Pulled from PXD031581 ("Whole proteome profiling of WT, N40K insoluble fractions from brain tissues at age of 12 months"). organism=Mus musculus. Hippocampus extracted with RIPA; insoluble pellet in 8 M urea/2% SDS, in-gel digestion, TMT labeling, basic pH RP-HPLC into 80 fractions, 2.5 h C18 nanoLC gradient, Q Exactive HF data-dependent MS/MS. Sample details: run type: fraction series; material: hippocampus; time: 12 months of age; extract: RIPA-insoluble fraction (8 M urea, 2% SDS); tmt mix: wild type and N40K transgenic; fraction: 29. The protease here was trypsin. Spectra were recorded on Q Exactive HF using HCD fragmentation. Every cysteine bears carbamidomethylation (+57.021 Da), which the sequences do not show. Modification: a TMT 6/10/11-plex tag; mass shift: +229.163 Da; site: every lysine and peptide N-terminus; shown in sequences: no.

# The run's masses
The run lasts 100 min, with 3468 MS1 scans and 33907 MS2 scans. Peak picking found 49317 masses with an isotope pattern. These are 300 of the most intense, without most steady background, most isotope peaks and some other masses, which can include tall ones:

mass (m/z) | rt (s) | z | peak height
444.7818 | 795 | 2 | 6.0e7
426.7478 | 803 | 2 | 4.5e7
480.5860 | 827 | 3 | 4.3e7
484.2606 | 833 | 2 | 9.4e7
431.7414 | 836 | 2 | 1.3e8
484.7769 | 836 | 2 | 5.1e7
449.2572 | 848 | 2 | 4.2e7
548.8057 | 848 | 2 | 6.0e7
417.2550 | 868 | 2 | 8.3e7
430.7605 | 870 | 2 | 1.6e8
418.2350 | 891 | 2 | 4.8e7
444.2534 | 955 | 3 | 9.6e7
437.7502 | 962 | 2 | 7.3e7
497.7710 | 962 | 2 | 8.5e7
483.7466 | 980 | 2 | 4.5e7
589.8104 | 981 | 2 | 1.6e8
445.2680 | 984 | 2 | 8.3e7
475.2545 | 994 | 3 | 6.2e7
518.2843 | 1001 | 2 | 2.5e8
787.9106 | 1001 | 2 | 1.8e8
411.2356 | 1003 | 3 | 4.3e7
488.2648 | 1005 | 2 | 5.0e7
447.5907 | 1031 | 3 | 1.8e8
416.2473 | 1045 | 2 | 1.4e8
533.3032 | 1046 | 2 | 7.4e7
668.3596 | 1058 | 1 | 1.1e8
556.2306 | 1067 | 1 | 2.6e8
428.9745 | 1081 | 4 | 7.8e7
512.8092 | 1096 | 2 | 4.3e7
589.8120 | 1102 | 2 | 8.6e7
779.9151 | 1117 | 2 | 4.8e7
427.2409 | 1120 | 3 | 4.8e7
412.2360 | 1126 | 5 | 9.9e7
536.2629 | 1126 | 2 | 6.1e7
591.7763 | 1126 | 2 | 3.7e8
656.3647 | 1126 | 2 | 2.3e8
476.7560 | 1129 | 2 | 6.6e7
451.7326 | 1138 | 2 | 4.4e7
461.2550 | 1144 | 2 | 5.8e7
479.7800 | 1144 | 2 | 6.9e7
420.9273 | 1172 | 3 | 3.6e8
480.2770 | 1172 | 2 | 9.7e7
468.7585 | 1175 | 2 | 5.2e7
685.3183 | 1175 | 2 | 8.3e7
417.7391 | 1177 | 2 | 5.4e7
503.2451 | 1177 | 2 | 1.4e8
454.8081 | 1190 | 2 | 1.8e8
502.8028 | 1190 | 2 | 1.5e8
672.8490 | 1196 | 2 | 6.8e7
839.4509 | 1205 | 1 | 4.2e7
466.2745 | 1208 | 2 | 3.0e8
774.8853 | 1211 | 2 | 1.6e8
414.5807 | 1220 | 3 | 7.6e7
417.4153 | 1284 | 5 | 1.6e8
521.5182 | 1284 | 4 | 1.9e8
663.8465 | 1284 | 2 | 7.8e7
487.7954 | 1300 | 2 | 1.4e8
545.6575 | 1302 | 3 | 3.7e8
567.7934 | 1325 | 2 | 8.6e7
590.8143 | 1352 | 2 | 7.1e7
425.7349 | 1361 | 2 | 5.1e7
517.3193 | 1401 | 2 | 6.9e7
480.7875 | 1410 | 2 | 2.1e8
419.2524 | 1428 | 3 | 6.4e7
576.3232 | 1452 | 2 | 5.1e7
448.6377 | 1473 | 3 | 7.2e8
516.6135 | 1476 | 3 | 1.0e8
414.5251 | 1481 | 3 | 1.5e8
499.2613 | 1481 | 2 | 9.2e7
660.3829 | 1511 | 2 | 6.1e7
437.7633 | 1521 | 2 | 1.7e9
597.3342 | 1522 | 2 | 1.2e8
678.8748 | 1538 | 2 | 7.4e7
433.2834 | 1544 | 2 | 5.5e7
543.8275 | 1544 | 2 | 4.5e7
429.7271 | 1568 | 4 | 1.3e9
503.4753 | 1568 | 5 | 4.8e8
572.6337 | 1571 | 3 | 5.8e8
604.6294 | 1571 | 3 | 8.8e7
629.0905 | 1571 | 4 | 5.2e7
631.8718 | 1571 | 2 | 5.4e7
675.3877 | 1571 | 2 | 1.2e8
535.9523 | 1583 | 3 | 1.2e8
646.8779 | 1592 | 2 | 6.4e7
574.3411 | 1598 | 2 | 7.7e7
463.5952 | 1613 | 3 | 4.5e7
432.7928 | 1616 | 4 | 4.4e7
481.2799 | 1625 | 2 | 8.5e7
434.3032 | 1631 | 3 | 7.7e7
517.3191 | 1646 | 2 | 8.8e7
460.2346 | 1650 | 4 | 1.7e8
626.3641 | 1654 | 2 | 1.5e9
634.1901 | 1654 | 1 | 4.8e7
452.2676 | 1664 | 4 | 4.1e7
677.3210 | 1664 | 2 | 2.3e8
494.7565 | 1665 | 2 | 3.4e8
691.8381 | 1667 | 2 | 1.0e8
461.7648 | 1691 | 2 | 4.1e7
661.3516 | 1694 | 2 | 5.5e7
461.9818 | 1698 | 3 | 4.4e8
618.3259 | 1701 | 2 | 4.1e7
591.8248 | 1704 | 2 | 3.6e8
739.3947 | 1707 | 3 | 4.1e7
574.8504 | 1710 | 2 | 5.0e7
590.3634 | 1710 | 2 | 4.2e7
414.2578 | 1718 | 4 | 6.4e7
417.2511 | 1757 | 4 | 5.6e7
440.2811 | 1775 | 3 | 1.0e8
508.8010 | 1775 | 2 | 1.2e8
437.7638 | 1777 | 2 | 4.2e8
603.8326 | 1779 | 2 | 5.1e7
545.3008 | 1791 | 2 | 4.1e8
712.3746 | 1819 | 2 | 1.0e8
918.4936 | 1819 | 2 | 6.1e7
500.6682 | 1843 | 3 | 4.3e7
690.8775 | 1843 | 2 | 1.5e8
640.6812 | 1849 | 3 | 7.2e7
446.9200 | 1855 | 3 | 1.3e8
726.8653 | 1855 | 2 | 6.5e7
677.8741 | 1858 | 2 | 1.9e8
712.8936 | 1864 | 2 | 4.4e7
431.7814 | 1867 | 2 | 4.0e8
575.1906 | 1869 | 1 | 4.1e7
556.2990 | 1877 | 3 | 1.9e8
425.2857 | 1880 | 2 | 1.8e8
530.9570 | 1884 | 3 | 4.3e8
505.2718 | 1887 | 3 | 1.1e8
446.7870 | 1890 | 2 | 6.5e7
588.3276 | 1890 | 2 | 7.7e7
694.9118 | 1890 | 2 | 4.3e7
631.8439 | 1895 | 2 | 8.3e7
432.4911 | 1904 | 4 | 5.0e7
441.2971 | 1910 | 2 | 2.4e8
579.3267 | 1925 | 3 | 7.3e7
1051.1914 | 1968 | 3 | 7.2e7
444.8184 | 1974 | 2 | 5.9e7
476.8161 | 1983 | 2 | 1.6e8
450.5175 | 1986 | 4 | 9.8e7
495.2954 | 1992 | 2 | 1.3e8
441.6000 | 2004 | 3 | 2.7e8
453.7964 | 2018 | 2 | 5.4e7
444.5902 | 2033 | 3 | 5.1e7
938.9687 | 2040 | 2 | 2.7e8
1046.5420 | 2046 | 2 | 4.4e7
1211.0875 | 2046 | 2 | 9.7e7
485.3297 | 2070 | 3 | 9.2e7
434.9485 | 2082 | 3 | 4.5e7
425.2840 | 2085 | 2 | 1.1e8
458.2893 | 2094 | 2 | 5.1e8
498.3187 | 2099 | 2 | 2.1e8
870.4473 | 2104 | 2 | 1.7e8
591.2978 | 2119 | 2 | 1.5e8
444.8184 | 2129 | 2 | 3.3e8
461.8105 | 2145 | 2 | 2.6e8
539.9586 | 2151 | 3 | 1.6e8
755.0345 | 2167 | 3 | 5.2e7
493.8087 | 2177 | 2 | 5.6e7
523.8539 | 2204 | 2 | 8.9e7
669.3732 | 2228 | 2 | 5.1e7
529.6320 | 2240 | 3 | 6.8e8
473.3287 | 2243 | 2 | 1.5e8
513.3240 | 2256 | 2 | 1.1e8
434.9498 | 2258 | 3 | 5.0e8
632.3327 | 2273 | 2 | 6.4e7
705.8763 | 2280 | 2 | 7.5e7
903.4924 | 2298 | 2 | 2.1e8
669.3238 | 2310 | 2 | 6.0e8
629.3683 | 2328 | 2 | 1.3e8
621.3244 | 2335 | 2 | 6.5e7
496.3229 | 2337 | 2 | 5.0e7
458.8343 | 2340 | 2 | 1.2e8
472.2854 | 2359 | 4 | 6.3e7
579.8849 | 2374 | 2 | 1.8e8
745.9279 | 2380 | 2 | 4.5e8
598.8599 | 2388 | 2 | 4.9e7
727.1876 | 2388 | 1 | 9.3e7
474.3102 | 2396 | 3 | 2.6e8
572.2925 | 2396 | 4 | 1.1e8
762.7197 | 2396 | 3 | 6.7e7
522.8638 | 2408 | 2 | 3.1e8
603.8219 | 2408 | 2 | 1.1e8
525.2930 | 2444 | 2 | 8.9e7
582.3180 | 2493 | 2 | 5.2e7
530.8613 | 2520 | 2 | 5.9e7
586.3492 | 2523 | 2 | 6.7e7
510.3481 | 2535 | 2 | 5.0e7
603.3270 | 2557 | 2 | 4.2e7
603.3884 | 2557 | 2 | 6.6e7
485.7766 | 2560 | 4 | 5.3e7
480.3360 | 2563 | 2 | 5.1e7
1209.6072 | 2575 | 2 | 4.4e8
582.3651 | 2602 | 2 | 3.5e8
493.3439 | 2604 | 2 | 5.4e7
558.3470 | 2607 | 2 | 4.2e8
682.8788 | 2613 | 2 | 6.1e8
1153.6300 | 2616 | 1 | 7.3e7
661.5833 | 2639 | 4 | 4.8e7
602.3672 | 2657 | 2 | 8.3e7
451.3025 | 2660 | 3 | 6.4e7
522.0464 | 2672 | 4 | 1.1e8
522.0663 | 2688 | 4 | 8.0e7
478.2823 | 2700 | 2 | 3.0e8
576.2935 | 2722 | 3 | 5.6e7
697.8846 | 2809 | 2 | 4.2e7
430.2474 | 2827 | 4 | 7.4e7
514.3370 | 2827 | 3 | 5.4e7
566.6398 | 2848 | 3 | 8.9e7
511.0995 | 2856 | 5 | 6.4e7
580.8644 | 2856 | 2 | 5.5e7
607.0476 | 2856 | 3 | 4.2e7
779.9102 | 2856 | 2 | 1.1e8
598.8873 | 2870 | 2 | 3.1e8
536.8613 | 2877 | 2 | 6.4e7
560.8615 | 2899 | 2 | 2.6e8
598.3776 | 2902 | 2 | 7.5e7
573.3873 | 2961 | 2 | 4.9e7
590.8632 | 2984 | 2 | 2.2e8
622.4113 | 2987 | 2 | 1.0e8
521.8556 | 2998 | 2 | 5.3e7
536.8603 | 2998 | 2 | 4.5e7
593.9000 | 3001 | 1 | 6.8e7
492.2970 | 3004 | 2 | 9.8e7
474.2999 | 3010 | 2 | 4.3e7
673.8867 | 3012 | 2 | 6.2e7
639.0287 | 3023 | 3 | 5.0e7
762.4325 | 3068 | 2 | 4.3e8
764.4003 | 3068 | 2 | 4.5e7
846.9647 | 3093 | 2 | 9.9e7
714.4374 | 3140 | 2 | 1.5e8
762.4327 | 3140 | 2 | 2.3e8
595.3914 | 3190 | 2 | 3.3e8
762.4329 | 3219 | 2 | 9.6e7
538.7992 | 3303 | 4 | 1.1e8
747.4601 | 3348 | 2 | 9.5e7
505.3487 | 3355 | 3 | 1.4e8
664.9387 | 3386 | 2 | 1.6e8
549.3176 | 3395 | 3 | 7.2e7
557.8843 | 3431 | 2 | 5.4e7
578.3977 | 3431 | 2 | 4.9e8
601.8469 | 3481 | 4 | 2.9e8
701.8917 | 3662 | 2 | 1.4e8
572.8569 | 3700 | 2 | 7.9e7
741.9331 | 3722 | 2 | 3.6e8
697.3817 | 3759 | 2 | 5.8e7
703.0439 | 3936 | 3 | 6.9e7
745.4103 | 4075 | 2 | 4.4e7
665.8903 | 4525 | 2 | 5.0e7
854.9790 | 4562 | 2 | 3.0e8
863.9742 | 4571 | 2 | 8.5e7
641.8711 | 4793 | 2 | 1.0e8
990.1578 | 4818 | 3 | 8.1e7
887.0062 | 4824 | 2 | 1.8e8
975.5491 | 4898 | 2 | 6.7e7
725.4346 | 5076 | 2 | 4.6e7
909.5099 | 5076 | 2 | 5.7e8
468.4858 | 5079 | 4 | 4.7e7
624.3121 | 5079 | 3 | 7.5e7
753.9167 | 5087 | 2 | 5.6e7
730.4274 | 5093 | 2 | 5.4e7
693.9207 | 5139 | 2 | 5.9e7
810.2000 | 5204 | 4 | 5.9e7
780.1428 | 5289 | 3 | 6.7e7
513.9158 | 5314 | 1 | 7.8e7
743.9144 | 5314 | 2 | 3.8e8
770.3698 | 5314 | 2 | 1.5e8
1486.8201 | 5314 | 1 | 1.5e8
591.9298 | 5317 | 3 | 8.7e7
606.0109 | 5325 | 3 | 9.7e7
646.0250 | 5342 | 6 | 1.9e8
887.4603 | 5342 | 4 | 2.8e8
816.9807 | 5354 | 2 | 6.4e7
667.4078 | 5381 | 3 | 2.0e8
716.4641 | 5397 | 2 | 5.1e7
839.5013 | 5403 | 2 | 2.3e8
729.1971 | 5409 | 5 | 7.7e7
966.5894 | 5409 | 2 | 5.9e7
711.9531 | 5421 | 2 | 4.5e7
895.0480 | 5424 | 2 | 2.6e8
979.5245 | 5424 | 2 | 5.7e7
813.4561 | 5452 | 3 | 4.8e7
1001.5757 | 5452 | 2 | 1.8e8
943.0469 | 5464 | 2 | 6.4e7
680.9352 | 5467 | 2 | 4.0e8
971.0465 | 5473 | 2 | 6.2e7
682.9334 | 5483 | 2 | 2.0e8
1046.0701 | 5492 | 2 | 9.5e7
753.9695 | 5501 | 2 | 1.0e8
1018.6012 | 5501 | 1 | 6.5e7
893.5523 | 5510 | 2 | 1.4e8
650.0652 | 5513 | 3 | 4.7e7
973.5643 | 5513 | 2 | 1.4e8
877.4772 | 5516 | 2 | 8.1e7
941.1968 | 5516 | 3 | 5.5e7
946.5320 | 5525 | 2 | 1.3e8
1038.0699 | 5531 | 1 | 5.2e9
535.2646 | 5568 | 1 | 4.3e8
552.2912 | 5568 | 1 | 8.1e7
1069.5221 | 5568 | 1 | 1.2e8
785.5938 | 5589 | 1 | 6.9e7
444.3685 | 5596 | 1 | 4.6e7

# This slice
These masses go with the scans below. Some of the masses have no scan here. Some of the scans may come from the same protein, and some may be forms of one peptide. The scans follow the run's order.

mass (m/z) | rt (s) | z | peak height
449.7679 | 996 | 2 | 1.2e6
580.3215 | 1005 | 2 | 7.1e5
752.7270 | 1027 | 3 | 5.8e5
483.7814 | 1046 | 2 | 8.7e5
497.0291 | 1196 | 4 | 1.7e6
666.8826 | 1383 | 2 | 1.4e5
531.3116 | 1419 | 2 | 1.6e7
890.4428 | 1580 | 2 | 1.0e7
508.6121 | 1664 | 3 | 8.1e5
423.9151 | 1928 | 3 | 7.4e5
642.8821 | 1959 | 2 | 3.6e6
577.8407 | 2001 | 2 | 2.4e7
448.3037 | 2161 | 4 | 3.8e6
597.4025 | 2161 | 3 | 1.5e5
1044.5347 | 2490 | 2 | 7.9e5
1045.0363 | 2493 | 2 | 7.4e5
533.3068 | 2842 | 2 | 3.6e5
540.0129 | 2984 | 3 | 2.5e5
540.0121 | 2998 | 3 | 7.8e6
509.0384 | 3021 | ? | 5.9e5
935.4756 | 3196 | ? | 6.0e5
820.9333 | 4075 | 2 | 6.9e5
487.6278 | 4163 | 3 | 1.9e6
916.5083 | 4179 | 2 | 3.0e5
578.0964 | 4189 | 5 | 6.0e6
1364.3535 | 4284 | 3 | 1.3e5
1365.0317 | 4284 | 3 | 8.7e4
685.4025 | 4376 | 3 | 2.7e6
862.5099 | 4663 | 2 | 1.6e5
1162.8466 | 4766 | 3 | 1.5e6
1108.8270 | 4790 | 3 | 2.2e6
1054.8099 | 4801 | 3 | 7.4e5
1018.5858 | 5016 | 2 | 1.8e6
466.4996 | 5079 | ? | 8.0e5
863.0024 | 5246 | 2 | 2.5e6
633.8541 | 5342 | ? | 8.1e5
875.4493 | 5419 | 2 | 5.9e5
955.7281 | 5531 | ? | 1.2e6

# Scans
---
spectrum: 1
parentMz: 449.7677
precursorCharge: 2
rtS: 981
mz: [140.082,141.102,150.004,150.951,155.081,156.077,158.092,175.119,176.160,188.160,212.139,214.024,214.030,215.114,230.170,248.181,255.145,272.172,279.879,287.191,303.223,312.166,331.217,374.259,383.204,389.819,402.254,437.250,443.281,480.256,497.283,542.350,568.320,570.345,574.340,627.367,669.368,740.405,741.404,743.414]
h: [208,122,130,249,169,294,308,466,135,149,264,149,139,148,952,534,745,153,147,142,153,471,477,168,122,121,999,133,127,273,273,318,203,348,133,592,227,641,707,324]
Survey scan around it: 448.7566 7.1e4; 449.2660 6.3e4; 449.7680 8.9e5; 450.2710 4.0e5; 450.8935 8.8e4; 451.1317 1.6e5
Best hit: TAPAGPR [99%]
From: Alpha-N-acetylgalactosaminide alpha-2,6-sialyltransferase 5 (St6galnac5, Q9QYJ1)
Ion assignments:
155.081 internal GP
158.092 y(1)-NH3
175.119 y(1)
230.170 tag ion
255.145 y(2)-NH3
272.172 y(2)
303.223 a(1)
312.166 y(3)-NH3
331.217 b(1)
374.259 a(2)
383.204 y(4)-NH3
402.254 b(2)
480.256 y(5)-NH3
497.283 y(5)
542.350 a(4)
568.320 y(6)
570.345 b(4)
627.367 b(5)

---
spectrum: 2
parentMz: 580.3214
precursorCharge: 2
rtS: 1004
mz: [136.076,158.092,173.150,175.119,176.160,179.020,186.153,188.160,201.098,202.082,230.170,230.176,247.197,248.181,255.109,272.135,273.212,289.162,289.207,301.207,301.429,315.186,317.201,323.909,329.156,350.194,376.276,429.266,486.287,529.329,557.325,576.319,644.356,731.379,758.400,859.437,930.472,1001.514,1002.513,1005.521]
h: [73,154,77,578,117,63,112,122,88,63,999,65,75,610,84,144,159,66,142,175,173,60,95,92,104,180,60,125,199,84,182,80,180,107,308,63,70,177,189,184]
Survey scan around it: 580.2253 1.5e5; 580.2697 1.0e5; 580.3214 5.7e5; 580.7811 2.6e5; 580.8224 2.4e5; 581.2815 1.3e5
Best hit: AQGASNLNR [99%]
From: Neuron navigator 3 (Nav3, Q80TN7)
Ion assignments:
158.092 y(1)-NH3
175.119 y(1)
230.170 tag ion
272.135 y(2)-NH3
273.212 a(1)
289.162 y(2)
301.207 b(1)
429.266 b(2)
486.287 b(3)
529.329 a(4)
557.325 b(4)
644.356 b(5)
731.379 y(7)
758.400 b(6)
859.437 y(8)

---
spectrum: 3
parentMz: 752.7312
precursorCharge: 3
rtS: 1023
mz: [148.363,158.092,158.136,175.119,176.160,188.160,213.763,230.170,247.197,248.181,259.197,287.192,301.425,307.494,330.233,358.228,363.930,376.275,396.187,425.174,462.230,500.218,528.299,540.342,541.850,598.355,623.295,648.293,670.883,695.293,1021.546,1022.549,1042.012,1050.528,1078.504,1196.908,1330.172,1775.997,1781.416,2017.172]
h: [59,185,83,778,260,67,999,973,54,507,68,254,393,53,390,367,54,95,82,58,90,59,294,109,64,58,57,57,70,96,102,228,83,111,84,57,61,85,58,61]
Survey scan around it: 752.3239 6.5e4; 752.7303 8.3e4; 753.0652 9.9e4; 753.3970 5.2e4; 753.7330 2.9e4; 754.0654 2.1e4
Best hit: no reliable match

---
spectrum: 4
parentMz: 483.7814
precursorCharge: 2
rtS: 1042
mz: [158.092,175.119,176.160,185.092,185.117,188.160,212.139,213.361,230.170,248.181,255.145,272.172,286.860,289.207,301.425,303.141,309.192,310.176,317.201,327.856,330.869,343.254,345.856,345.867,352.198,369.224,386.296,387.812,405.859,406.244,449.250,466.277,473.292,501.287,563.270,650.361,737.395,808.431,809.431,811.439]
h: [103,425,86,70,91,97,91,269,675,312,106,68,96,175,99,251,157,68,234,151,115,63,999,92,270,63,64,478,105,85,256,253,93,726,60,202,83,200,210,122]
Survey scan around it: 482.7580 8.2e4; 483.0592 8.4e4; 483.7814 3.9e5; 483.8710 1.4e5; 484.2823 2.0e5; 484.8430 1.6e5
Best hit: SPSPPPR [99%]
From: a variant or close relative of Sorbin and SH3 domain-containing protein 2 (Sorbs2, Q3UTJ2)
Ion assignments:
158.092 y(1)-NH3
175.119 y(1)
230.170 tag ion
255.145 y(2)-NH3
272.172 y(2)
289.207 a(1)
317.201 b(1)
352.198 y(3)-NH3
369.224 y(3)
449.250 y(4)-NH3
466.277 y(4)
473.292 a(3)
501.287 b(3)
650.361 y(6)

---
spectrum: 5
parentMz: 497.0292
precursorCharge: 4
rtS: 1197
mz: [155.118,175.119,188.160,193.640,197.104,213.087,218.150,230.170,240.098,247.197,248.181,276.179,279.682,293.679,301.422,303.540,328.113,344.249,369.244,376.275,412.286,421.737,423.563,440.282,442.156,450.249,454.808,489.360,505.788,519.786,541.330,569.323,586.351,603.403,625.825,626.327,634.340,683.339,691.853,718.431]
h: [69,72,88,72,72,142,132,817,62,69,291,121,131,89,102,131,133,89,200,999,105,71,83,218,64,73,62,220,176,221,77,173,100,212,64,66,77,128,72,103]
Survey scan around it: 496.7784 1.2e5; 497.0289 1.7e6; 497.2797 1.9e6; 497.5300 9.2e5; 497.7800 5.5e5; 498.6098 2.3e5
Best hit: RAEQQGRPDDNLK [99%]
From: Adenylate kinase isoenzyme 5 (Ak5, Q920P5)
Ion assignments:
193.640 b(1)(2+)
213.087 internal PD
230.170 tag ion
293.679 b(3)(2+)
328.113 internal PDD
376.275 y(1)
421.737 b(5)(2+)
440.282 b(2)-NH3
442.156 internal PDDN
450.249 b(6)(2+)
489.360 y(2)
519.786 b(7)-NH3(2+)
569.323 b(3)-NH3
586.351 b(3)
603.403 y(3)
625.825 b(9)-NH3(2+)
626.327 b(9)-NH3(2+)+i
634.340 b(9)(2+)
683.339 b(10)-NH3(2+)
691.853 b(10)(2+)
718.431 y(4)

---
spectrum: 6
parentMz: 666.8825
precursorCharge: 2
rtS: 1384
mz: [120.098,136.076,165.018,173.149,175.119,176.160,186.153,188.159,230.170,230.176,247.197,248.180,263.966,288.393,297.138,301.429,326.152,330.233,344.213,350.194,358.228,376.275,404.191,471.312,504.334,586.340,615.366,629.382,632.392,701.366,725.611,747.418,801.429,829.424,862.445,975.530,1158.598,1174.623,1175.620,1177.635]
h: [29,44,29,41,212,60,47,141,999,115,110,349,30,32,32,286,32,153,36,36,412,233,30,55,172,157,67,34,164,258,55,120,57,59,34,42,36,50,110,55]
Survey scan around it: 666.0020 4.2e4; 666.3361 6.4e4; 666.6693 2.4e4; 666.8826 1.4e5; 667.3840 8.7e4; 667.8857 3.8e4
Best hit: QIDDQQK [99%]
From: Serine/threonine-protein kinase tousled-like 1 (Tlk1, Q8C0V0)
Ion assignments:
230.170 tag ion
330.233 a(1)
358.228 b(1)
376.275 y(1)
471.312 b(2)
504.334 y(2)
586.340 b(3)
615.366 y(3)-NH3
632.392 y(3)
701.366 b(4)
747.418 y(4)
801.429 a(5)
829.424 b(5)
862.445 y(5)
975.530 y(6)

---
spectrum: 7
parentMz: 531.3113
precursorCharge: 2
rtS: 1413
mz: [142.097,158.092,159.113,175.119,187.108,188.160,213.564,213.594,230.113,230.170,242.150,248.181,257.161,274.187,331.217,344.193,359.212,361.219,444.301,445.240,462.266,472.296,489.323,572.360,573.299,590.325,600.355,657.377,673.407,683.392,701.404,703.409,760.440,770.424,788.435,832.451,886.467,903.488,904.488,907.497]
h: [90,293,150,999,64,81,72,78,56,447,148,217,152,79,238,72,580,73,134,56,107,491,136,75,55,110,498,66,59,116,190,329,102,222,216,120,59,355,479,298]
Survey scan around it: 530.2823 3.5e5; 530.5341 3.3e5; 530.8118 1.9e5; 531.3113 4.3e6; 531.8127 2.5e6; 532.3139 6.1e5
Best hit: EIQTSVR [99%]
From: Histone H2B type 2-E (H2bc21, Q64524)
Ion assignments:
158.092 y(1)-NH3
159.113 internal SV-CO
175.119 y(1)
187.108 internal SV
230.113 internal QT
230.170 tag ion
242.150 internal IQ
257.161 y(2)-NH3
274.187 y(2)
331.217 a(1)
344.193 y(3)-NH3
359.212 b(1)
361.219 y(3)
444.301 a(2)
445.240 y(4)-NH3
462.266 y(4)
472.296 b(2)
572.360 a(3)
573.299 y(5)-NH3
590.325 y(5)
600.355 b(3)
673.407 a(4)
683.392 b(4)-H2O
701.404 b(4)
703.409 y(6)
760.440 a(5)
770.424 b(5)-H2O
788.435 b(5)

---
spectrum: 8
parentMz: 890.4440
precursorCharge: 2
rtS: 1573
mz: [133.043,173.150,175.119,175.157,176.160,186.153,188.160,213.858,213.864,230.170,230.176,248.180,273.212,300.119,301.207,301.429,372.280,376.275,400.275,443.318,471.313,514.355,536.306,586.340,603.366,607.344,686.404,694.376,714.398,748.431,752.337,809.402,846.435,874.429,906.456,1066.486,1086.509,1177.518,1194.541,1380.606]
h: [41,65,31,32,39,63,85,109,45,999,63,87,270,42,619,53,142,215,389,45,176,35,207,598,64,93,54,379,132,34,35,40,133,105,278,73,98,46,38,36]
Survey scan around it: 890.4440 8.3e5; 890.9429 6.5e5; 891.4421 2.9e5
Best hit: AVADQCPDSACK [99%]
From: Catenin alpha-2 (Ctnna2, Q61301)
Ion assignments:
133.043 imm C(cam)
230.170 tag ion
273.212 a(1)
300.119 internal PDS
301.207 b(1)
372.280 a(2)
376.275 y(1)
400.275 b(2)
443.318 a(3)
471.313 b(3)
536.306 y(2)
586.340 b(4)
607.344 y(3)
686.404 a(5)
694.376 y(4)
714.398 b(5)
809.402 y(5)
846.435 a(6)
874.429 b(6)
906.456 y(6)
1066.486 y(7)
1086.509 b(8)
1177.518 y(8)-NH3
1194.541 y(8)
1380.606 y(10)

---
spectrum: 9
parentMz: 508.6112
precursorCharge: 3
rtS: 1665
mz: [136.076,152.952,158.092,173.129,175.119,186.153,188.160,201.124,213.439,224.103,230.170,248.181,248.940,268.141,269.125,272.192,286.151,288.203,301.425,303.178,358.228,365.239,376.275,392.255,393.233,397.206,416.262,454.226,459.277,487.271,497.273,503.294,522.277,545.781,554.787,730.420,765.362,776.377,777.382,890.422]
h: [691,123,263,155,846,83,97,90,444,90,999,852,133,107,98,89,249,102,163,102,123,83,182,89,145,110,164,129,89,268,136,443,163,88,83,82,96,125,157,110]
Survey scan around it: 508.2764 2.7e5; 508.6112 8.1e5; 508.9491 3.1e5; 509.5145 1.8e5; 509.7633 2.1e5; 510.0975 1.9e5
Best hit: YERDNISLQR via the M+1 peak [99%]
From: U3 small nucleolar RNA-associated protein 4 homolog (Utp4, Q8R2N2)
Ion assignments:
136.076 imm Y
158.092 y(1)-NH3
173.129 internal IS-CO
175.119 y(1)
201.124 internal IS
230.170 tag ion
286.151 y(2)-NH3
303.178 y(2)
365.239 a(1)
393.233 b(1)
397.206 b(4)(2+)
416.262 y(3)
454.226 b(5)(2+)
503.294 y(4)
522.277 b(2)
730.420 y(6)
776.377 b(4)-NH3
777.382 b(4)-NH3+i
890.422 b(5)-NH3

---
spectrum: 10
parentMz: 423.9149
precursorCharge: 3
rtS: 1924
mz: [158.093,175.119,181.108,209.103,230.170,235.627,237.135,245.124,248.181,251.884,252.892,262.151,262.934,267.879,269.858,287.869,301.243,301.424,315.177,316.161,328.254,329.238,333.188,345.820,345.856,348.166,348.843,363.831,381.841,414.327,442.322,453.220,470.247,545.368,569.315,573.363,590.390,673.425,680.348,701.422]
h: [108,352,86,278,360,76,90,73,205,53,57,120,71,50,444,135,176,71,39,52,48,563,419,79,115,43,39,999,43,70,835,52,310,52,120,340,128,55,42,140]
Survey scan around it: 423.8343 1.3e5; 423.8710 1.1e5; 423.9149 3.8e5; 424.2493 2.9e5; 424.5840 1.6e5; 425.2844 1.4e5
Best hit: VLMQVHASR [99%]
From: Mitochondrial adenyl nucleotide antiporter SLC25A25 (Slc25a25, A2ASZ8)
Ion assignments:
158.093 y(1)-NH3
175.119 y(1)
181.108 internal HA-CO
209.103 internal HA
230.170 tag ion
235.627 y(4)(2+)
237.135 internal VH
245.124 y(2)-NH3
262.151 y(2)
301.243 a(1)
315.177 y(3)-H2O
316.161 y(3)-NH3
329.238 b(1)
333.188 y(3)
414.327 a(2)
442.322 b(2)
453.220 y(4)-NH3
470.247 y(4)
545.368 a(3)
569.315 y(5)
573.363 b(3)
673.425 a(4)
680.348 y(6)-NH3
701.422 b(4)

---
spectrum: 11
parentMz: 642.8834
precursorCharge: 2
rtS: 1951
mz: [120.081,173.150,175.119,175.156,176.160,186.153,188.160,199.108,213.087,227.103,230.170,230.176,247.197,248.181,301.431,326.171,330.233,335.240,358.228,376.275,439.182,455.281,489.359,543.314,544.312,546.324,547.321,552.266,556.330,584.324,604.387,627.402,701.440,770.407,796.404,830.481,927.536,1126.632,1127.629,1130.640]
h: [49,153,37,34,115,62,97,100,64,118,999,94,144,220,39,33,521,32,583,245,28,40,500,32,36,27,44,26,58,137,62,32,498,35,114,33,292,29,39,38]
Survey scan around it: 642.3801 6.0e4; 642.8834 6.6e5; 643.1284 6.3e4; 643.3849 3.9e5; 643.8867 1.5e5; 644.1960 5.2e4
Best hit: QPEPDLK [99%]
From: Inter-alpha-trypsin inhibitor heavy chain H5 (Itih5, Q8BJD1)
Ion assignments:
199.108 internal PE-CO
213.087 internal PD
227.103 internal PE
230.170 tag ion
326.171 internal PDL
330.233 a(1)
358.228 b(1)
376.275 y(1)
439.182 internal PEPD
455.281 b(2)
489.359 y(2)
552.266 internal PEPDL
556.330 a(3)
584.324 b(3)
604.387 y(3)
701.440 y(4)
796.404 b(5)
830.481 y(5)
927.536 y(6)

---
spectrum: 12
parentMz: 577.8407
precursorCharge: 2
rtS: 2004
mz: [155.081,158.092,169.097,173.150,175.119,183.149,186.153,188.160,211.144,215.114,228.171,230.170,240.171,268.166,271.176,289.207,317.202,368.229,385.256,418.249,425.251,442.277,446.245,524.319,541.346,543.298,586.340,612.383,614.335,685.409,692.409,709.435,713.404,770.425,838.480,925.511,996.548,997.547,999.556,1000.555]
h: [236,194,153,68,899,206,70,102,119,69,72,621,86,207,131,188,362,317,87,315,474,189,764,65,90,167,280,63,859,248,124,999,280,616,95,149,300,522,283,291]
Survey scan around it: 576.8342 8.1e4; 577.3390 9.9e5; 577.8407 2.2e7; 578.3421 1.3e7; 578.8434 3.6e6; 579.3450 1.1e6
Best hit: SEPAVGPLR [99%]
From: Sorbin and SH3 domain-containing protein 2 (Sorbs2, Q3UTJ2)
Ion assignments:
155.081 internal GP
158.092 y(1)-NH3
169.097 internal PA
175.119 y(1)
183.149 internal PL-CO
211.144 internal PL
230.170 tag ion
268.166 internal PAV
271.176 y(5)(2+)
289.207 a(1)
317.202 b(1)
368.229 y(3)-NH3
385.256 y(3)
418.249 a(2)
425.251 y(4)-NH3
442.277 y(4)
446.245 b(2)
524.319 y(5)-NH3
541.346 y(5)
543.298 b(3)
586.340 a(4)
612.383 y(6)
614.335 b(4)
685.409 a(5)
692.409 y(7)-NH3
709.435 y(7)
713.404 b(5)
770.425 b(6)
838.480 y(8)

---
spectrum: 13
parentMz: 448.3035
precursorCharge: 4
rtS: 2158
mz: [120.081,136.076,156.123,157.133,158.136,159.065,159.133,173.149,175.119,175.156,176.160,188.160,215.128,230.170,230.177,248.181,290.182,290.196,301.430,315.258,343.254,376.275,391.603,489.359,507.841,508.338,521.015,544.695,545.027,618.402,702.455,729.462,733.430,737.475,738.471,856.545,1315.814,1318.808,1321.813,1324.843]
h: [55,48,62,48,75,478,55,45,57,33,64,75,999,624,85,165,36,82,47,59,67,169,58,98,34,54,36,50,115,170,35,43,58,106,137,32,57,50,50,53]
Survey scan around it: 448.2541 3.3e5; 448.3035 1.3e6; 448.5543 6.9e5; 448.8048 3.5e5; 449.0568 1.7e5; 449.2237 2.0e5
Best hit: IKKDELK [90%]
From: U1 small nuclear ribonucleoprotein A (Snrpa, Q62189)
Ion assignments:
230.170 tag ion
315.258 a(1)
343.254 b(1)
376.275 y(1)
391.603 b(4)(3+)
489.359 y(2)
618.402 y(3)
733.430 y(4)

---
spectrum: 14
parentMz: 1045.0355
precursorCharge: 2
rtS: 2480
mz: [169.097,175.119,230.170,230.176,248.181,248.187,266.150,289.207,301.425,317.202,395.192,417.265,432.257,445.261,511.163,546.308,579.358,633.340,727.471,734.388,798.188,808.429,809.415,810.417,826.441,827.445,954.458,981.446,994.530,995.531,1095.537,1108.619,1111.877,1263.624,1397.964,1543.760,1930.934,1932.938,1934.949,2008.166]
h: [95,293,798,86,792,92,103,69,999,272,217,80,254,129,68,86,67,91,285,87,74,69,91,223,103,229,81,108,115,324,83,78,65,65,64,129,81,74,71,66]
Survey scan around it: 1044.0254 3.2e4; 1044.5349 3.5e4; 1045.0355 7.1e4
Best hit: SQTSTSCLPAPPAESVAR via the M+1 peak [99%]
From: Amyloid beta precursor protein binding family B member 1 (Apbb1, Q9QXJ1)
Ion assignments:
175.119 y(1)
230.170 tag ion
266.150 internal PAP
289.207 a(1)
317.202 b(1)
395.192 internal PPAE
417.265 a(2)
432.257 y(4)
445.261 b(2)
546.308 b(3)
633.340 b(4)
734.388 b(5)
808.429 y(8)-H2O
809.415 y(8)-NH3
810.417 y(8)-NH3+i
826.441 y(8)
827.445 y(8)+i
981.446 b(7)
994.530 y(10)
995.531 y(10)+i

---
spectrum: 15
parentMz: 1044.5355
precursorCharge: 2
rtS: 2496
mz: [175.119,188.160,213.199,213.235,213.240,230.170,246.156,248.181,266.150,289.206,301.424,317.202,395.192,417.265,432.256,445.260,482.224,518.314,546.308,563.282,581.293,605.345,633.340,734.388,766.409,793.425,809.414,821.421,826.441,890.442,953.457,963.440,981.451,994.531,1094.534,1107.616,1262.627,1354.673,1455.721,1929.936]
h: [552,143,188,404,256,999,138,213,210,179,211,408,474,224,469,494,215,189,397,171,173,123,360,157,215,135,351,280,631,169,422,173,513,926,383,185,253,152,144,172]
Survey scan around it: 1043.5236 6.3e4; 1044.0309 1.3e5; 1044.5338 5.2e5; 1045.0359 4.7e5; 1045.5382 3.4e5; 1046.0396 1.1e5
Best hit: SQTSTSCLPAPPAESVAR [99%]
From: Amyloid beta precursor protein binding family B member 1 (Apbb1, Q9QXJ1)
Ion assignments:
175.119 y(1)
230.170 tag ion
246.156 y(2)
266.150 internal PAP
289.206 a(1)
317.202 b(1)
395.192 internal PPAE
417.265 a(2)
432.256 y(4)
445.260 b(2)
482.224 internal PPAES
518.314 a(3)
546.308 b(3)
563.282 internal PAPPAE
581.293 internal PPAESV
605.345 a(4)
633.340 b(4)
734.388 b(5)
793.425 a(6)
809.414 y(8)-NH3
821.421 b(6)
826.441 y(8)
953.457 a(7)
963.440 b(7)-H2O
981.451 b(7)
994.531 y(10)
1094.534 b(8)
1107.616 y(11)
1262.627 b(10)
1354.673 y(13)
1455.721 y(14)

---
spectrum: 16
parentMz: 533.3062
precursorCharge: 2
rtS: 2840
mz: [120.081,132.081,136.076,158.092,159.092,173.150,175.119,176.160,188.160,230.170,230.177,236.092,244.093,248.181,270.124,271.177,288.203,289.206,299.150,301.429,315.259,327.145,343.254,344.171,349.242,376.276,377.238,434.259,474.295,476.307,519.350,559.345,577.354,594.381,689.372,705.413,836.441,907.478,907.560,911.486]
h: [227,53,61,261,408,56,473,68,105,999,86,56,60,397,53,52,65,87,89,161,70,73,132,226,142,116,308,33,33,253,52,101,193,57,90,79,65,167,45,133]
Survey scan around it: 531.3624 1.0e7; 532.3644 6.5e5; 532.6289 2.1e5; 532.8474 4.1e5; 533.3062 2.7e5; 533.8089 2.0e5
Best hit: no peptide assigned

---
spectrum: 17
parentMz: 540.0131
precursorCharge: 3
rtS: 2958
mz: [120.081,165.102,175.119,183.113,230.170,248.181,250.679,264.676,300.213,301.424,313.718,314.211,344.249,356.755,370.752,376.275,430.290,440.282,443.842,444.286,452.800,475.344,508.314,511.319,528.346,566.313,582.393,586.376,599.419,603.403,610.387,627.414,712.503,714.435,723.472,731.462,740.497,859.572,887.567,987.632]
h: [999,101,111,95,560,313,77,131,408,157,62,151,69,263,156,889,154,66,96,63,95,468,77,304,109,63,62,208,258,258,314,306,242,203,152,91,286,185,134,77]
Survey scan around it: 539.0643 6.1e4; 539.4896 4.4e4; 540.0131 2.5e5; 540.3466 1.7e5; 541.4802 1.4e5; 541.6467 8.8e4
Best hit: RAAVLFQQVK [99%]
From: WD repeat-containing protein 7 (Wdr7, Q920I9)
Ion assignments:
120.081 imm F
230.170 tag ion
264.676 b(3)(2+)
314.211 b(4)(2+)
370.752 b(5)(2+)
376.275 y(1)
440.282 b(2)-NH3
444.286 b(6)(2+)
475.344 y(2)
508.314 b(7)(2+)
511.319 b(3)-NH3
528.346 b(3)
586.376 y(3)-NH3
599.419 a(4)
603.403 y(3)
610.387 b(4)-NH3
627.414 b(4)
712.503 a(5)
714.435 y(4)-NH3
723.472 b(5)-NH3
731.462 y(4)
740.497 b(5)
859.572 a(6)
887.567 b(6)

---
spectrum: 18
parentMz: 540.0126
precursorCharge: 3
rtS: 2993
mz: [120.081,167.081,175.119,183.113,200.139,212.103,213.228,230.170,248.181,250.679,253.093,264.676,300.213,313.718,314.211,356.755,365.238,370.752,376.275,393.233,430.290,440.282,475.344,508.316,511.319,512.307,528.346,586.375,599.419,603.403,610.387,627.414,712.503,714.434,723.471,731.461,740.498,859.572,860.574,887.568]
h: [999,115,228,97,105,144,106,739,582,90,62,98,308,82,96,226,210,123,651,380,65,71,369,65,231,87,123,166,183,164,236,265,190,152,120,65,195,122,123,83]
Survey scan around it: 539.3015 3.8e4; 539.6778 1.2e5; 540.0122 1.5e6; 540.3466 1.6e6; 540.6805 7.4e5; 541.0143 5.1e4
Same precursor as scan 17. The peaks in common include scan 17's b(5), b(5)(2+), b(6), b(7)(2+), y(1), y(2), y(3) and y(4).
Best hit: RAAVLFQQVK [99%]
From: WD repeat-containing protein 7 (Wdr7, Q920I9)
Ion assignments:
120.081 imm F
230.170 tag ion
264.676 b(3)(2+)
314.211 b(4)(2+)
370.752 b(5)(2+)
376.275 y(1)
440.282 b(2)-NH3
475.344 y(2)
508.316 b(7)(2+)
511.319 b(3)-NH3
528.346 b(3)
586.375 y(3)-NH3
599.419 a(4)
603.403 y(3)
610.387 b(4)-NH3
627.414 b(4)
712.503 a(5)
714.434 y(4)-NH3
723.471 b(5)-NH3
731.461 y(4)
740.498 b(5)
859.572 a(6)
860.574 a(6)+i
887.568 b(6)

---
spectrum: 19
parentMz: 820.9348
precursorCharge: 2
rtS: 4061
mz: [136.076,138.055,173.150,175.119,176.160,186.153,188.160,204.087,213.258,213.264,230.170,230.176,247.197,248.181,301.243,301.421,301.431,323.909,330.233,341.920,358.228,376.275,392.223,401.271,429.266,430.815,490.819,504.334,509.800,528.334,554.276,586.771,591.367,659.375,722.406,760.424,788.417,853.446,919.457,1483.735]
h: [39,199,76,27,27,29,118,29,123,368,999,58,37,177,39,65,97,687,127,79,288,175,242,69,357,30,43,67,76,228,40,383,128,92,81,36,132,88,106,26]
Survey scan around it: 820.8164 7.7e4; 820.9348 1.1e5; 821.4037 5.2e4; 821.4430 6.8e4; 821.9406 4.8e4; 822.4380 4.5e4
Best hit: QAVMEMMSQK [99%]
From: Prefoldin subunit 5 (Pfdn5, Q9WU28)
Ion assignments:
230.170 tag ion
330.233 a(1)
358.228 b(1)
376.275 y(1)
401.271 a(2)
429.266 b(2)
504.334 y(2)
528.334 b(3)
591.367 y(3)
659.375 b(4)
722.406 y(4)
760.424 a(5)
788.417 b(5)
853.446 y(5)
919.457 b(6)

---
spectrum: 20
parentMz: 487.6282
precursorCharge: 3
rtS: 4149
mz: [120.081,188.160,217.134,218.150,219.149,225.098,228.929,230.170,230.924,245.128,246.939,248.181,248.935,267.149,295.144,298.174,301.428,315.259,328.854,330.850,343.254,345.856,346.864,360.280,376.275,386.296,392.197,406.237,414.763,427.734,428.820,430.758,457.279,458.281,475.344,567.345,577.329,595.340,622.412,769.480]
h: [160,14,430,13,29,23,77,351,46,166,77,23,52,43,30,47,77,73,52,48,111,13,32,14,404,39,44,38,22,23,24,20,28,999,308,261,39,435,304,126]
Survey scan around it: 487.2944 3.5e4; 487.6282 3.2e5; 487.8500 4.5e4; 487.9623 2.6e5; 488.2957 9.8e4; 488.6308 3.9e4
Best hit: LDHPFFVK [99%]
From: 3-phosphoinositide-dependent protein kinase 1 (Pdpk1, Q9Z2A0)
Ion assignments:
120.081 imm F
217.134 internal PF-CO
230.170 tag ion
245.128 internal PF
267.149 internal FF-CO
295.144 internal FF
298.174 b(3)(2+)
315.259 a(1)
343.254 b(1)
376.275 y(1)
392.197 internal PFF
458.281 b(2)
475.344 y(2)
567.345 a(3)
577.329 b(3)-H2O
595.340 b(3)
622.412 y(3)
769.480 y(4)

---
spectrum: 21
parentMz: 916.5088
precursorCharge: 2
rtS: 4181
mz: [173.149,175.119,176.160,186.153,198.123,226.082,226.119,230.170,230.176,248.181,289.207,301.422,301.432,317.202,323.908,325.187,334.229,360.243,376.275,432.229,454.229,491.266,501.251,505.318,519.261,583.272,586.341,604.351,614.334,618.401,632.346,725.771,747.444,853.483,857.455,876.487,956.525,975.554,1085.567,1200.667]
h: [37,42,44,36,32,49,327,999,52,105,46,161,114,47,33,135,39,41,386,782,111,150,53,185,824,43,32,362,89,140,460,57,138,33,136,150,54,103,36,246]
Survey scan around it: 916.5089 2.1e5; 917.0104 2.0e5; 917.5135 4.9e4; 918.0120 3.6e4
Best hit: SDSLPQVEELEK [99%]
From: Protein phosphatase Slingshot homolog 1 (Ssh1, Q76I79)
Ion assignments:
198.123 internal PQ-CO
226.119 internal PQ
230.170 tag ion
289.207 a(1)
317.202 b(1)
325.187 internal PQV
376.275 y(1)
432.229 b(2)
454.229 internal PQVE
491.266 a(3)
501.251 b(3)-H2O
505.318 y(2)
519.261 b(3)
583.272 internal PQVEE
604.351 a(4)
614.334 b(4)-H2O
618.401 y(3)
632.346 b(4)
747.444 y(4)
857.455 b(6)
876.487 y(5)
956.525 b(7)
975.554 y(6)
1085.567 b(8)
1200.667 y(8)

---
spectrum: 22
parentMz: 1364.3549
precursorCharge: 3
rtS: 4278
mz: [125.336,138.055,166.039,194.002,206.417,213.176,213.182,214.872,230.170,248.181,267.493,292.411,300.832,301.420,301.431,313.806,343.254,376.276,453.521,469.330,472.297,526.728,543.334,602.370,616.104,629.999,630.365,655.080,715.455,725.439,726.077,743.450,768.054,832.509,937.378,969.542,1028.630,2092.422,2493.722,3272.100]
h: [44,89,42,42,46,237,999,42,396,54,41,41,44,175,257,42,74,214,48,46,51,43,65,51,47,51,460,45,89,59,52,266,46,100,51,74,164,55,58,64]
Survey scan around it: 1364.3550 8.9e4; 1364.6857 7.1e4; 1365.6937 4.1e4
Best hit: LEASIPEEGSQEPAHPALCSQAGSEEQPVGGTLQK via the M+1 peak [85%]
From: Protein phosphatase Slingshot homolog 1 (Ssh1, Q76I79)
Ion assignments:
230.170 tag ion
343.254 b(1)
376.276 y(1)
472.297 b(2)
543.334 b(3)
602.370 a(4)
630.365 b(4)
715.455 a(5)
725.439 b(5)-H2O
743.450 b(5)
832.509 y(6)
969.542 b(7)
1028.630 y(8)

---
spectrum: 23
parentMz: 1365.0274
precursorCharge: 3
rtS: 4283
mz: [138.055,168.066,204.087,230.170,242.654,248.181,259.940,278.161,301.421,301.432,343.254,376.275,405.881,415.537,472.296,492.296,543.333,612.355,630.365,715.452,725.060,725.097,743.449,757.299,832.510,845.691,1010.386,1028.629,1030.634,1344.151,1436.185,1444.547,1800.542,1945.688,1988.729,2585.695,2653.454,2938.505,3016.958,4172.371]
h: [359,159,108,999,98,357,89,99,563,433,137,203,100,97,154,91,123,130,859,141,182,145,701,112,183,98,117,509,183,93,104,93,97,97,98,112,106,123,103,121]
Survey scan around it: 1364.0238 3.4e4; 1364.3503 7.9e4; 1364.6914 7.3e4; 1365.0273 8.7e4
Best hit: LEASIPEEGSQEPAHPALCSQAGSEEQPVGGTLQK via the M+3 peak [55%]
From: Protein phosphatase Slingshot homolog 1 (Ssh1, Q76I79), if the peptide is right
Ion assignments:
230.170 tag ion
343.254 b(1)
376.275 y(1)
472.296 b(2)
543.333 b(3)
612.355 b(4)-H2O
630.365 b(4)
715.452 a(5)
743.449 b(5)
832.510 y(6)
1028.629 y(8)

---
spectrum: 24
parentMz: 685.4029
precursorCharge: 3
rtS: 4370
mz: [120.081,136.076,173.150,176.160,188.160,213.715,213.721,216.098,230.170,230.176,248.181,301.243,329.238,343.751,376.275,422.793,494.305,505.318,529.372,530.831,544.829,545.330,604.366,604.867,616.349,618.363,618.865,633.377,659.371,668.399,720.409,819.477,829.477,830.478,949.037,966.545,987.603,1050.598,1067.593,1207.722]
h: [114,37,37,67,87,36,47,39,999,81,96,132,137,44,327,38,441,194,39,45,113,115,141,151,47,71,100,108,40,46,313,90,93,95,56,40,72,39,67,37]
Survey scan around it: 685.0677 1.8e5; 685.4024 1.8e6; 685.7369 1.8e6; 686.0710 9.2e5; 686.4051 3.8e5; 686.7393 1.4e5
Best hit: VKWDTFVSQEK [99%]
From: Adenylate kinase isoenzyme 5 (Ak5, Q920P5)
Ion assignments:
120.081 imm F
216.098 internal SQ
230.170 tag ion
301.243 a(1)
329.238 b(1)
343.751 b(2)(2+)
376.275 y(1)
494.305 b(4)(2+)
505.318 y(2)
544.829 b(5)(2+)
545.330 b(5)(2+)+i
616.349 y(3)-NH3
618.363 b(6)(2+)
618.865 b(6)(2+)+i
633.377 y(3)
659.371 internal KWD
720.409 y(4)
819.477 y(5)
966.545 y(6)
987.603 b(4)
1067.593 y(7)

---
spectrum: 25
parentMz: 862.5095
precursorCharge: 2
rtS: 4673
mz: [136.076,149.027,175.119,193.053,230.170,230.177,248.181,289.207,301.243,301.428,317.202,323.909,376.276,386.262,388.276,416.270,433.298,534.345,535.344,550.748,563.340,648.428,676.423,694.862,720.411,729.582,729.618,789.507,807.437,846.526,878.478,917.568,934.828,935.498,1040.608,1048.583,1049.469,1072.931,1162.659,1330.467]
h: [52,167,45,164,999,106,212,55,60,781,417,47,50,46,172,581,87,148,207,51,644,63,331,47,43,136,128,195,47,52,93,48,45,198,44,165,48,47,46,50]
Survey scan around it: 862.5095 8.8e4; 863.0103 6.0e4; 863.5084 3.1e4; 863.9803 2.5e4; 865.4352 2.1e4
Best hit: SVFILGASGETGK [90%]
From: Protein HTATIP2 (Htatip2, Q9Z2G9)
Ion assignments:
230.170 tag ion
289.207 a(1)
317.202 b(1)
376.276 y(1)
388.276 a(2)
416.270 b(2)
433.298 y(2)
534.345 y(3)
535.344 a(3)
563.340 b(3)
648.428 a(4)
676.423 b(4)
720.411 y(5)
789.507 b(5)
807.437 y(6)
846.526 b(6)
878.478 y(7)
917.568 b(7)
935.498 y(8)
1048.583 y(9)

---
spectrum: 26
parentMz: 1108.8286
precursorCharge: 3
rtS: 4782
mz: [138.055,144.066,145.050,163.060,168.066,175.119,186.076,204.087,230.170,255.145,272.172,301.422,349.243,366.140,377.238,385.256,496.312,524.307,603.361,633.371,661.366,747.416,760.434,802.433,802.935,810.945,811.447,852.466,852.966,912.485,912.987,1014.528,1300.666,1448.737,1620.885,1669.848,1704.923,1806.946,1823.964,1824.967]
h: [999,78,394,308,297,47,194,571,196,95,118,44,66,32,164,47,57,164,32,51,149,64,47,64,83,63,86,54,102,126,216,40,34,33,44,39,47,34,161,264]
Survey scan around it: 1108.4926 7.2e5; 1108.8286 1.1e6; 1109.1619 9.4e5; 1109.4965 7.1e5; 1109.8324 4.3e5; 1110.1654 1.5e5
Best hit: FFHVN[Glycan:HexNAc2Hex8]GSAFLPR via the M+1 peak [90%]
From: BTB/POZ domain-containing protein 17 (Btbd17, Q9DB72)
Ion assignments:
138.055 HexNAc fragment
144.066 HexNAc fragment
168.066 HexNAc-2H2O
175.119 y(1)
186.076 HexNAc-H2O
204.087 HexNAc
230.170 tag ion
255.145 y(2)-NH3
272.172 y(2)
349.243 a(1)
366.140 HexHexNAc
377.238 b(1)
385.256 y(3)
496.312 a(2)
524.307 b(2)
603.361 y(5)
633.371 a(3)
661.366 b(3)
747.416 y(7)
760.434 b(4)
810.945 Y0(2+)
811.447 Y0(2+)+i
912.485 Y1(2+)
912.987 Y1(2+)+i
1620.885 Y0
1823.964 Y1
1824.967 Y1+i

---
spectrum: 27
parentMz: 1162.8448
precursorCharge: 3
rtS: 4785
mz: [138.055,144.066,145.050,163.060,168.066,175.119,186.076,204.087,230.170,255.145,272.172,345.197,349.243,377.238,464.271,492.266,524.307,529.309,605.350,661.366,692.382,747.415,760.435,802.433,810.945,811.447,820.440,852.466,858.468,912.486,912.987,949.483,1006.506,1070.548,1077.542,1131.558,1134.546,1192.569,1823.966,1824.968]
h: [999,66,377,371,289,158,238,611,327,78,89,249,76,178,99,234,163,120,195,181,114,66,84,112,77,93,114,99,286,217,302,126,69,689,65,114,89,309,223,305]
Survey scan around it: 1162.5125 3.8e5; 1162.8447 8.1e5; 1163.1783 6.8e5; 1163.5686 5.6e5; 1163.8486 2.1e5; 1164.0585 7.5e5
Best hit: FFHVN[Glycan:HexNAc2Hex9]GSAFLPR via the M+1 peak [90%]
From: BTB/POZ domain-containing protein 17 (Btbd17, Q9DB72)
Ion assignments:
138.055 HexNAc fragment
144.066 HexNAc fragment
168.066 HexNAc-2H2O
175.119 y(1)
186.076 HexNAc-H2O
204.087 HexNAc
230.170 tag ion
255.145 y(2)-NH3
272.172 y(2)
349.243 a(1)
377.238 b(1)
524.307 b(2)
661.366 b(3)
747.415 y(7)
760.435 b(4)
810.945 Y0(2+)
811.447 Y0(2+)+i
912.486 Y1(2+)
912.987 Y1(2+)+i
1823.966 Y1
1824.968 Y1+i

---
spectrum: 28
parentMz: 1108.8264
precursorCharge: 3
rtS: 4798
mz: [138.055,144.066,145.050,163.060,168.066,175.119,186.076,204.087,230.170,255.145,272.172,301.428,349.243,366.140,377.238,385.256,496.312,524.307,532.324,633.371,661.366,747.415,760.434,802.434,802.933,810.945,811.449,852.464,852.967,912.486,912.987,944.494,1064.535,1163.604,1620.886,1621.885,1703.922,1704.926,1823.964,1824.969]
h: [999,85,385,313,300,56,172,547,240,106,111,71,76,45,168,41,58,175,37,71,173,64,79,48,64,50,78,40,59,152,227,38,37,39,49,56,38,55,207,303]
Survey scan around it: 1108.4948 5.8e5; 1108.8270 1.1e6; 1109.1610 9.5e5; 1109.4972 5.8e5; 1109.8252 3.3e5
Best hit: FFHVN[Glycan:HexNAc2Hex8]GSAFLPR via the M+1 peak [90%]
From: BTB/POZ domain-containing protein 17 (Btbd17, Q9DB72)
Ion assignments:
138.055 HexNAc fragment
144.066 HexNAc fragment
168.066 HexNAc-2H2O
175.119 y(1)
186.076 HexNAc-H2O
204.087 HexNAc
230.170 tag ion
255.145 y(2)-NH3
272.172 y(2)
349.243 a(1)
366.140 HexHexNAc
377.238 b(1)
385.256 y(3)
496.312 a(2)
524.307 b(2)
532.324 y(4)
633.371 a(3)
661.366 b(3)
747.415 y(7)
760.434 b(4)
810.945 Y0(2+)
811.449 Y0(2+)+i
912.486 Y1(2+)
912.987 Y1(2+)+i
1620.886 Y0
1621.885 Y0+i
1823.964 Y1
1824.969 Y1+i

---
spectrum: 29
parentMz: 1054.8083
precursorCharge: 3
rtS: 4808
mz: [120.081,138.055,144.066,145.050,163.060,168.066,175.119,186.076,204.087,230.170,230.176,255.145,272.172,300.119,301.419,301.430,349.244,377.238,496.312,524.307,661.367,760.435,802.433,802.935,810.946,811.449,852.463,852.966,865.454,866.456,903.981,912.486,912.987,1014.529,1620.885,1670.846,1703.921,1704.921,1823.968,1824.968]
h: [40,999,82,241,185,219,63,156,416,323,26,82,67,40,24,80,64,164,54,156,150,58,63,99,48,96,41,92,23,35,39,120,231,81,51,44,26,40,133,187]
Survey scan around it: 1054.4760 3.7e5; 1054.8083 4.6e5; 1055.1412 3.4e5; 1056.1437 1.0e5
Best hit: FFHVN[Glycan:HexNAc2Hex7]GSAFLPR via the M+1 peak [90%]
From: BTB/POZ domain-containing protein 17 (Btbd17, Q9DB72)
Ion assignments:
120.081 imm F
138.055 HexNAc fragment
144.066 HexNAc fragment
168.066 HexNAc-2H2O
175.119 y(1)
186.076 HexNAc-H2O
204.087 HexNAc
230.170 tag ion
255.145 y(2)-NH3
272.172 y(2)
349.244 a(1)
377.238 b(1)
496.312 a(2)
524.307 b(2)
661.367 b(3)
760.435 b(4)
810.946 Y0(2+)
811.449 Y0(2+)+i
912.486 Y1(2+)
912.987 Y1(2+)+i
1620.885 Y0
1823.968 Y1
1824.968 Y1+i

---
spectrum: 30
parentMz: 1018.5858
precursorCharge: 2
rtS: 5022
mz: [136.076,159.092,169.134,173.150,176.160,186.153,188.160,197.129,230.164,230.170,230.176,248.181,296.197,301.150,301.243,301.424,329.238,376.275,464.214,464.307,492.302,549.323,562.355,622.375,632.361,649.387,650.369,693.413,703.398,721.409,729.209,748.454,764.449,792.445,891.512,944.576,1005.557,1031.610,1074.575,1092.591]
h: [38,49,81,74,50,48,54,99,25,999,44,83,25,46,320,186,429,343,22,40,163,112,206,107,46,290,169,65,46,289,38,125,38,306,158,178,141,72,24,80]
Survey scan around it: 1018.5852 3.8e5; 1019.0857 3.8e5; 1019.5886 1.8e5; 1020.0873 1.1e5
Best hit: VYGTAAVNSPVVSWK [99%]
From: Catenin alpha-2 (Ctnna2, Q61301)
Ion assignments:
136.076 imm Y
159.092 imm W
169.134 internal PV-CO
197.129 internal PV
230.170 tag ion
296.197 internal PVV
301.150 internal VNS
301.243 a(1)
329.238 b(1)
376.275 y(1)
464.307 a(2)
492.302 b(2)
549.323 b(3)
562.355 y(2)
622.375 a(4)
632.361 b(4)-H2O
649.387 y(3)
650.369 b(4)
693.413 a(5)
703.398 b(5)-H2O
721.409 b(5)
748.454 y(4)
764.449 a(6)
792.445 b(6)
891.512 b(7)
944.576 y(6)
1005.557 b(8)
1031.610 y(7)
1074.575 b(9)-H2O
1092.591 b(9)

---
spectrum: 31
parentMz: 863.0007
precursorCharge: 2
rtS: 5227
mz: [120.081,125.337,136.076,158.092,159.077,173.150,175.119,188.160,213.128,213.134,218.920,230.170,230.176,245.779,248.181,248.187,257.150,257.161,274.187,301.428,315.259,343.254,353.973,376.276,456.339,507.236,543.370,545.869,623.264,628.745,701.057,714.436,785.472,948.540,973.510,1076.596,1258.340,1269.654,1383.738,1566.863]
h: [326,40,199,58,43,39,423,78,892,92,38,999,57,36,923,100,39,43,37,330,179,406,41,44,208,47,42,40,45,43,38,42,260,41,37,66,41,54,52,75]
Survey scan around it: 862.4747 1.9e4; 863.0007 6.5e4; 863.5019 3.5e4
Best hit: LISNGAYGAVYLVR [99%]
From: Microtubule-associated serine/threonine-protein kinase 3 (Mast3, Q3U214) (or a close relative)
Ion assignments:
136.076 imm Y
158.092 y(1)-NH3
175.119 y(1)
230.170 tag ion
257.161 y(2)-NH3
274.187 y(2)
315.259 a(1)
343.254 b(1)
456.339 b(2)
543.370 b(3)
714.436 b(5)
785.472 b(6)
948.540 b(7)
1076.596 b(9)
1269.654 y(12)

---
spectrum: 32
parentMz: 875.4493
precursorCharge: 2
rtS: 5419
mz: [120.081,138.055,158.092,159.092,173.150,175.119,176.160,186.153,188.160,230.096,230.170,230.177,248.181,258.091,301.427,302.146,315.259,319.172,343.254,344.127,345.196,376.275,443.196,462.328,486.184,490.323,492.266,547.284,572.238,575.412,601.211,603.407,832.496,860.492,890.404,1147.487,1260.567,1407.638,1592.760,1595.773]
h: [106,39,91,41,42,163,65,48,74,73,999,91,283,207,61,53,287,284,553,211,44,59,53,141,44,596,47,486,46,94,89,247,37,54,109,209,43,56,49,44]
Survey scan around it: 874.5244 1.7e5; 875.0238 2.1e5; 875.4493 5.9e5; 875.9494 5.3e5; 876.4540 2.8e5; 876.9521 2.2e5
Best hit: LFLPCPMDVEGSR [99%]
From: Neuron navigator 3 (Nav3, Q80TN7)
Ion assignments:
120.081 imm F
158.092 y(1)-NH3
175.119 y(1)
230.096 internal PC-CO
230.170 tag ion
258.091 internal PC
302.146 y(3)-NH3
315.259 a(1)
319.172 y(3)
343.254 b(1)
344.127 internal PMD
443.196 internal PMDV
462.328 a(2)
486.184 internal PCPM
490.323 b(2)
547.284 y(5)
572.238 internal PMDVE
575.412 a(3)
601.211 internal PCPMD
603.407 b(3)
832.496 a(5)
860.492 b(5)
890.404 y(8)
1147.487 y(10)
1260.567 y(11)
1407.638 y(12)

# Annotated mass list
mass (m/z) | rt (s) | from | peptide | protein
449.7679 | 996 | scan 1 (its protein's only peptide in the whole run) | TAPAGPR | St6galnac5 (rests on one peptide)
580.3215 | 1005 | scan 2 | AQGASNLNR | Nav3
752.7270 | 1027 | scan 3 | unassigned | -
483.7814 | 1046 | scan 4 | SPSPPPR | a variant or close relative of Sorbs2
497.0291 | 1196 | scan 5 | RAEQQGRPDDNLK | Ak5
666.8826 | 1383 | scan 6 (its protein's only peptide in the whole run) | QIDDQQK | Tlk1 (rests on one peptide)
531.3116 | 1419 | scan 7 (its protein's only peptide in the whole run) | EIQTSVR | H2bc21 (rests on one peptide)
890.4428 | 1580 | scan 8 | AVADQCPDSACK | Ctnna2
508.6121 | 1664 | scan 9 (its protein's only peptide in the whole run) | YERDNISLQR via the M+1 peak | Utp4 (rests on one peptide)
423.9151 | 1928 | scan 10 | VLMQVHASR | Slc25a25
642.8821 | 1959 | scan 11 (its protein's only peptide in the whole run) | QPEPDLK | Itih5 (rests on one peptide)
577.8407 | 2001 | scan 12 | SEPAVGPLR | Sorbs2
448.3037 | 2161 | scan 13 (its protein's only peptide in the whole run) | IKKDELK | Snrpa (rests on one peptide)
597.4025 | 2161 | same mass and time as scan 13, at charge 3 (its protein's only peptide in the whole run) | IKKDELK | Snrpa (rests on one peptide)
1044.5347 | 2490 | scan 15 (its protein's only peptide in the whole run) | SQTSTSCLPAPPAESVAR | Apbb1 (rests on one peptide)
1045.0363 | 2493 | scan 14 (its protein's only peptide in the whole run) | SQTSTSCLPAPPAESVAR via the M+1 peak | Apbb1 (rests on one peptide)
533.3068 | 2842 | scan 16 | unassigned | -
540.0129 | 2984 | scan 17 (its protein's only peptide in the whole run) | RAAVLFQQVK | Wdr7 (rests on one peptide)
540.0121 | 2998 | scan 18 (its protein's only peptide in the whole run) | RAAVLFQQVK | Wdr7 (rests on one peptide)
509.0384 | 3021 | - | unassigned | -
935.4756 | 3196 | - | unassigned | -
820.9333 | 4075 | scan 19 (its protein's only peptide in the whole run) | QAVMEMMSQK | Pfdn5 (rests on one peptide)
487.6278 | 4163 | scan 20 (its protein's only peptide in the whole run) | LDHPFFVK | Pdpk1 (rests on one peptide)
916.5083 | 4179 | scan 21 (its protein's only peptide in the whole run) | SDSLPQVEELEK | Ssh1 (rests on one peptide)
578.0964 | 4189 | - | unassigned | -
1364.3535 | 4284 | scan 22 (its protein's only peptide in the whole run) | LEASIPEEGSQEPAHPALCSQAGSEEQPVGGTLQK via the M+1 peak | Ssh1 (rests on one peptide)
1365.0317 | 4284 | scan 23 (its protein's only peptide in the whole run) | LEASIPEEGSQEPAHPALCSQAGSEEQPVGGTLQK via the M+3 peak (uncertain) | Ssh1, if the peptide is right (rests on one peptide)
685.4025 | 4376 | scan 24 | VKWDTFVSQEK | Ak5
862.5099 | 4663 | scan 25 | SVFILGASGETGK | Htatip2
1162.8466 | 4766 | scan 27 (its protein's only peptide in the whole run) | FFHVN[Glycan:HexNAc2Hex9]GSAFLPR via the M+1 peak | Btbd17 (rests on one peptide)
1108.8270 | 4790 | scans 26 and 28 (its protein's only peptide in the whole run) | FFHVN[Glycan:HexNAc2Hex8]GSAFLPR via the M+1 peak | Btbd17 (rests on one peptide)
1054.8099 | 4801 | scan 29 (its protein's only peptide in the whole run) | FFHVN[Glycan:HexNAc2Hex7]GSAFLPR via the M+1 peak | Btbd17 (rests on one peptide)
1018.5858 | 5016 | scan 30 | VYGTAAVNSPVVSWK | Ctnna2
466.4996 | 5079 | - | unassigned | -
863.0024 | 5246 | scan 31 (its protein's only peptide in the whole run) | LISNGAYGAVYLVR | Mast3 (or a close relative) (rests on one peptide)
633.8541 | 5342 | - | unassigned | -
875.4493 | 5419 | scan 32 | LFLPCPMDVEGSR | Nav3
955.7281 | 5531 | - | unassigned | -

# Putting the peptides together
- Scans 2 and 32: 2 peptides of Neuron navigator 3 (Nav3, Q80TN7). These scans cover residues 263-271 and 2216-2228 of its 2359 residues.
- Scans 4 and 12: 2 peptides of Sorbin and SH3 domain-containing protein 2 (Sorbs2, Q3UTJ2) or of its close relatives.
- Scans 5 and 24: 2 peptides of Adenylate kinase isoenzyme 5 (Ak5, Q920P5). These scans cover residues 54-64 and 257-269 of its 562 residues.
- Scans 8 and 30: 2 peptides of Catenin alpha-2 (Ctnna2, Q61301). These scans cover residues 761-772 and 893-907 of its 953 residues.
- Scans 21 and 22: 2 peptides of Protein phosphatase Slingshot homolog 1 (Ssh1, Q76I79). These scans cover residues 583-594 and 854-888 of its 1042 residues. Scan 23 may belong here too.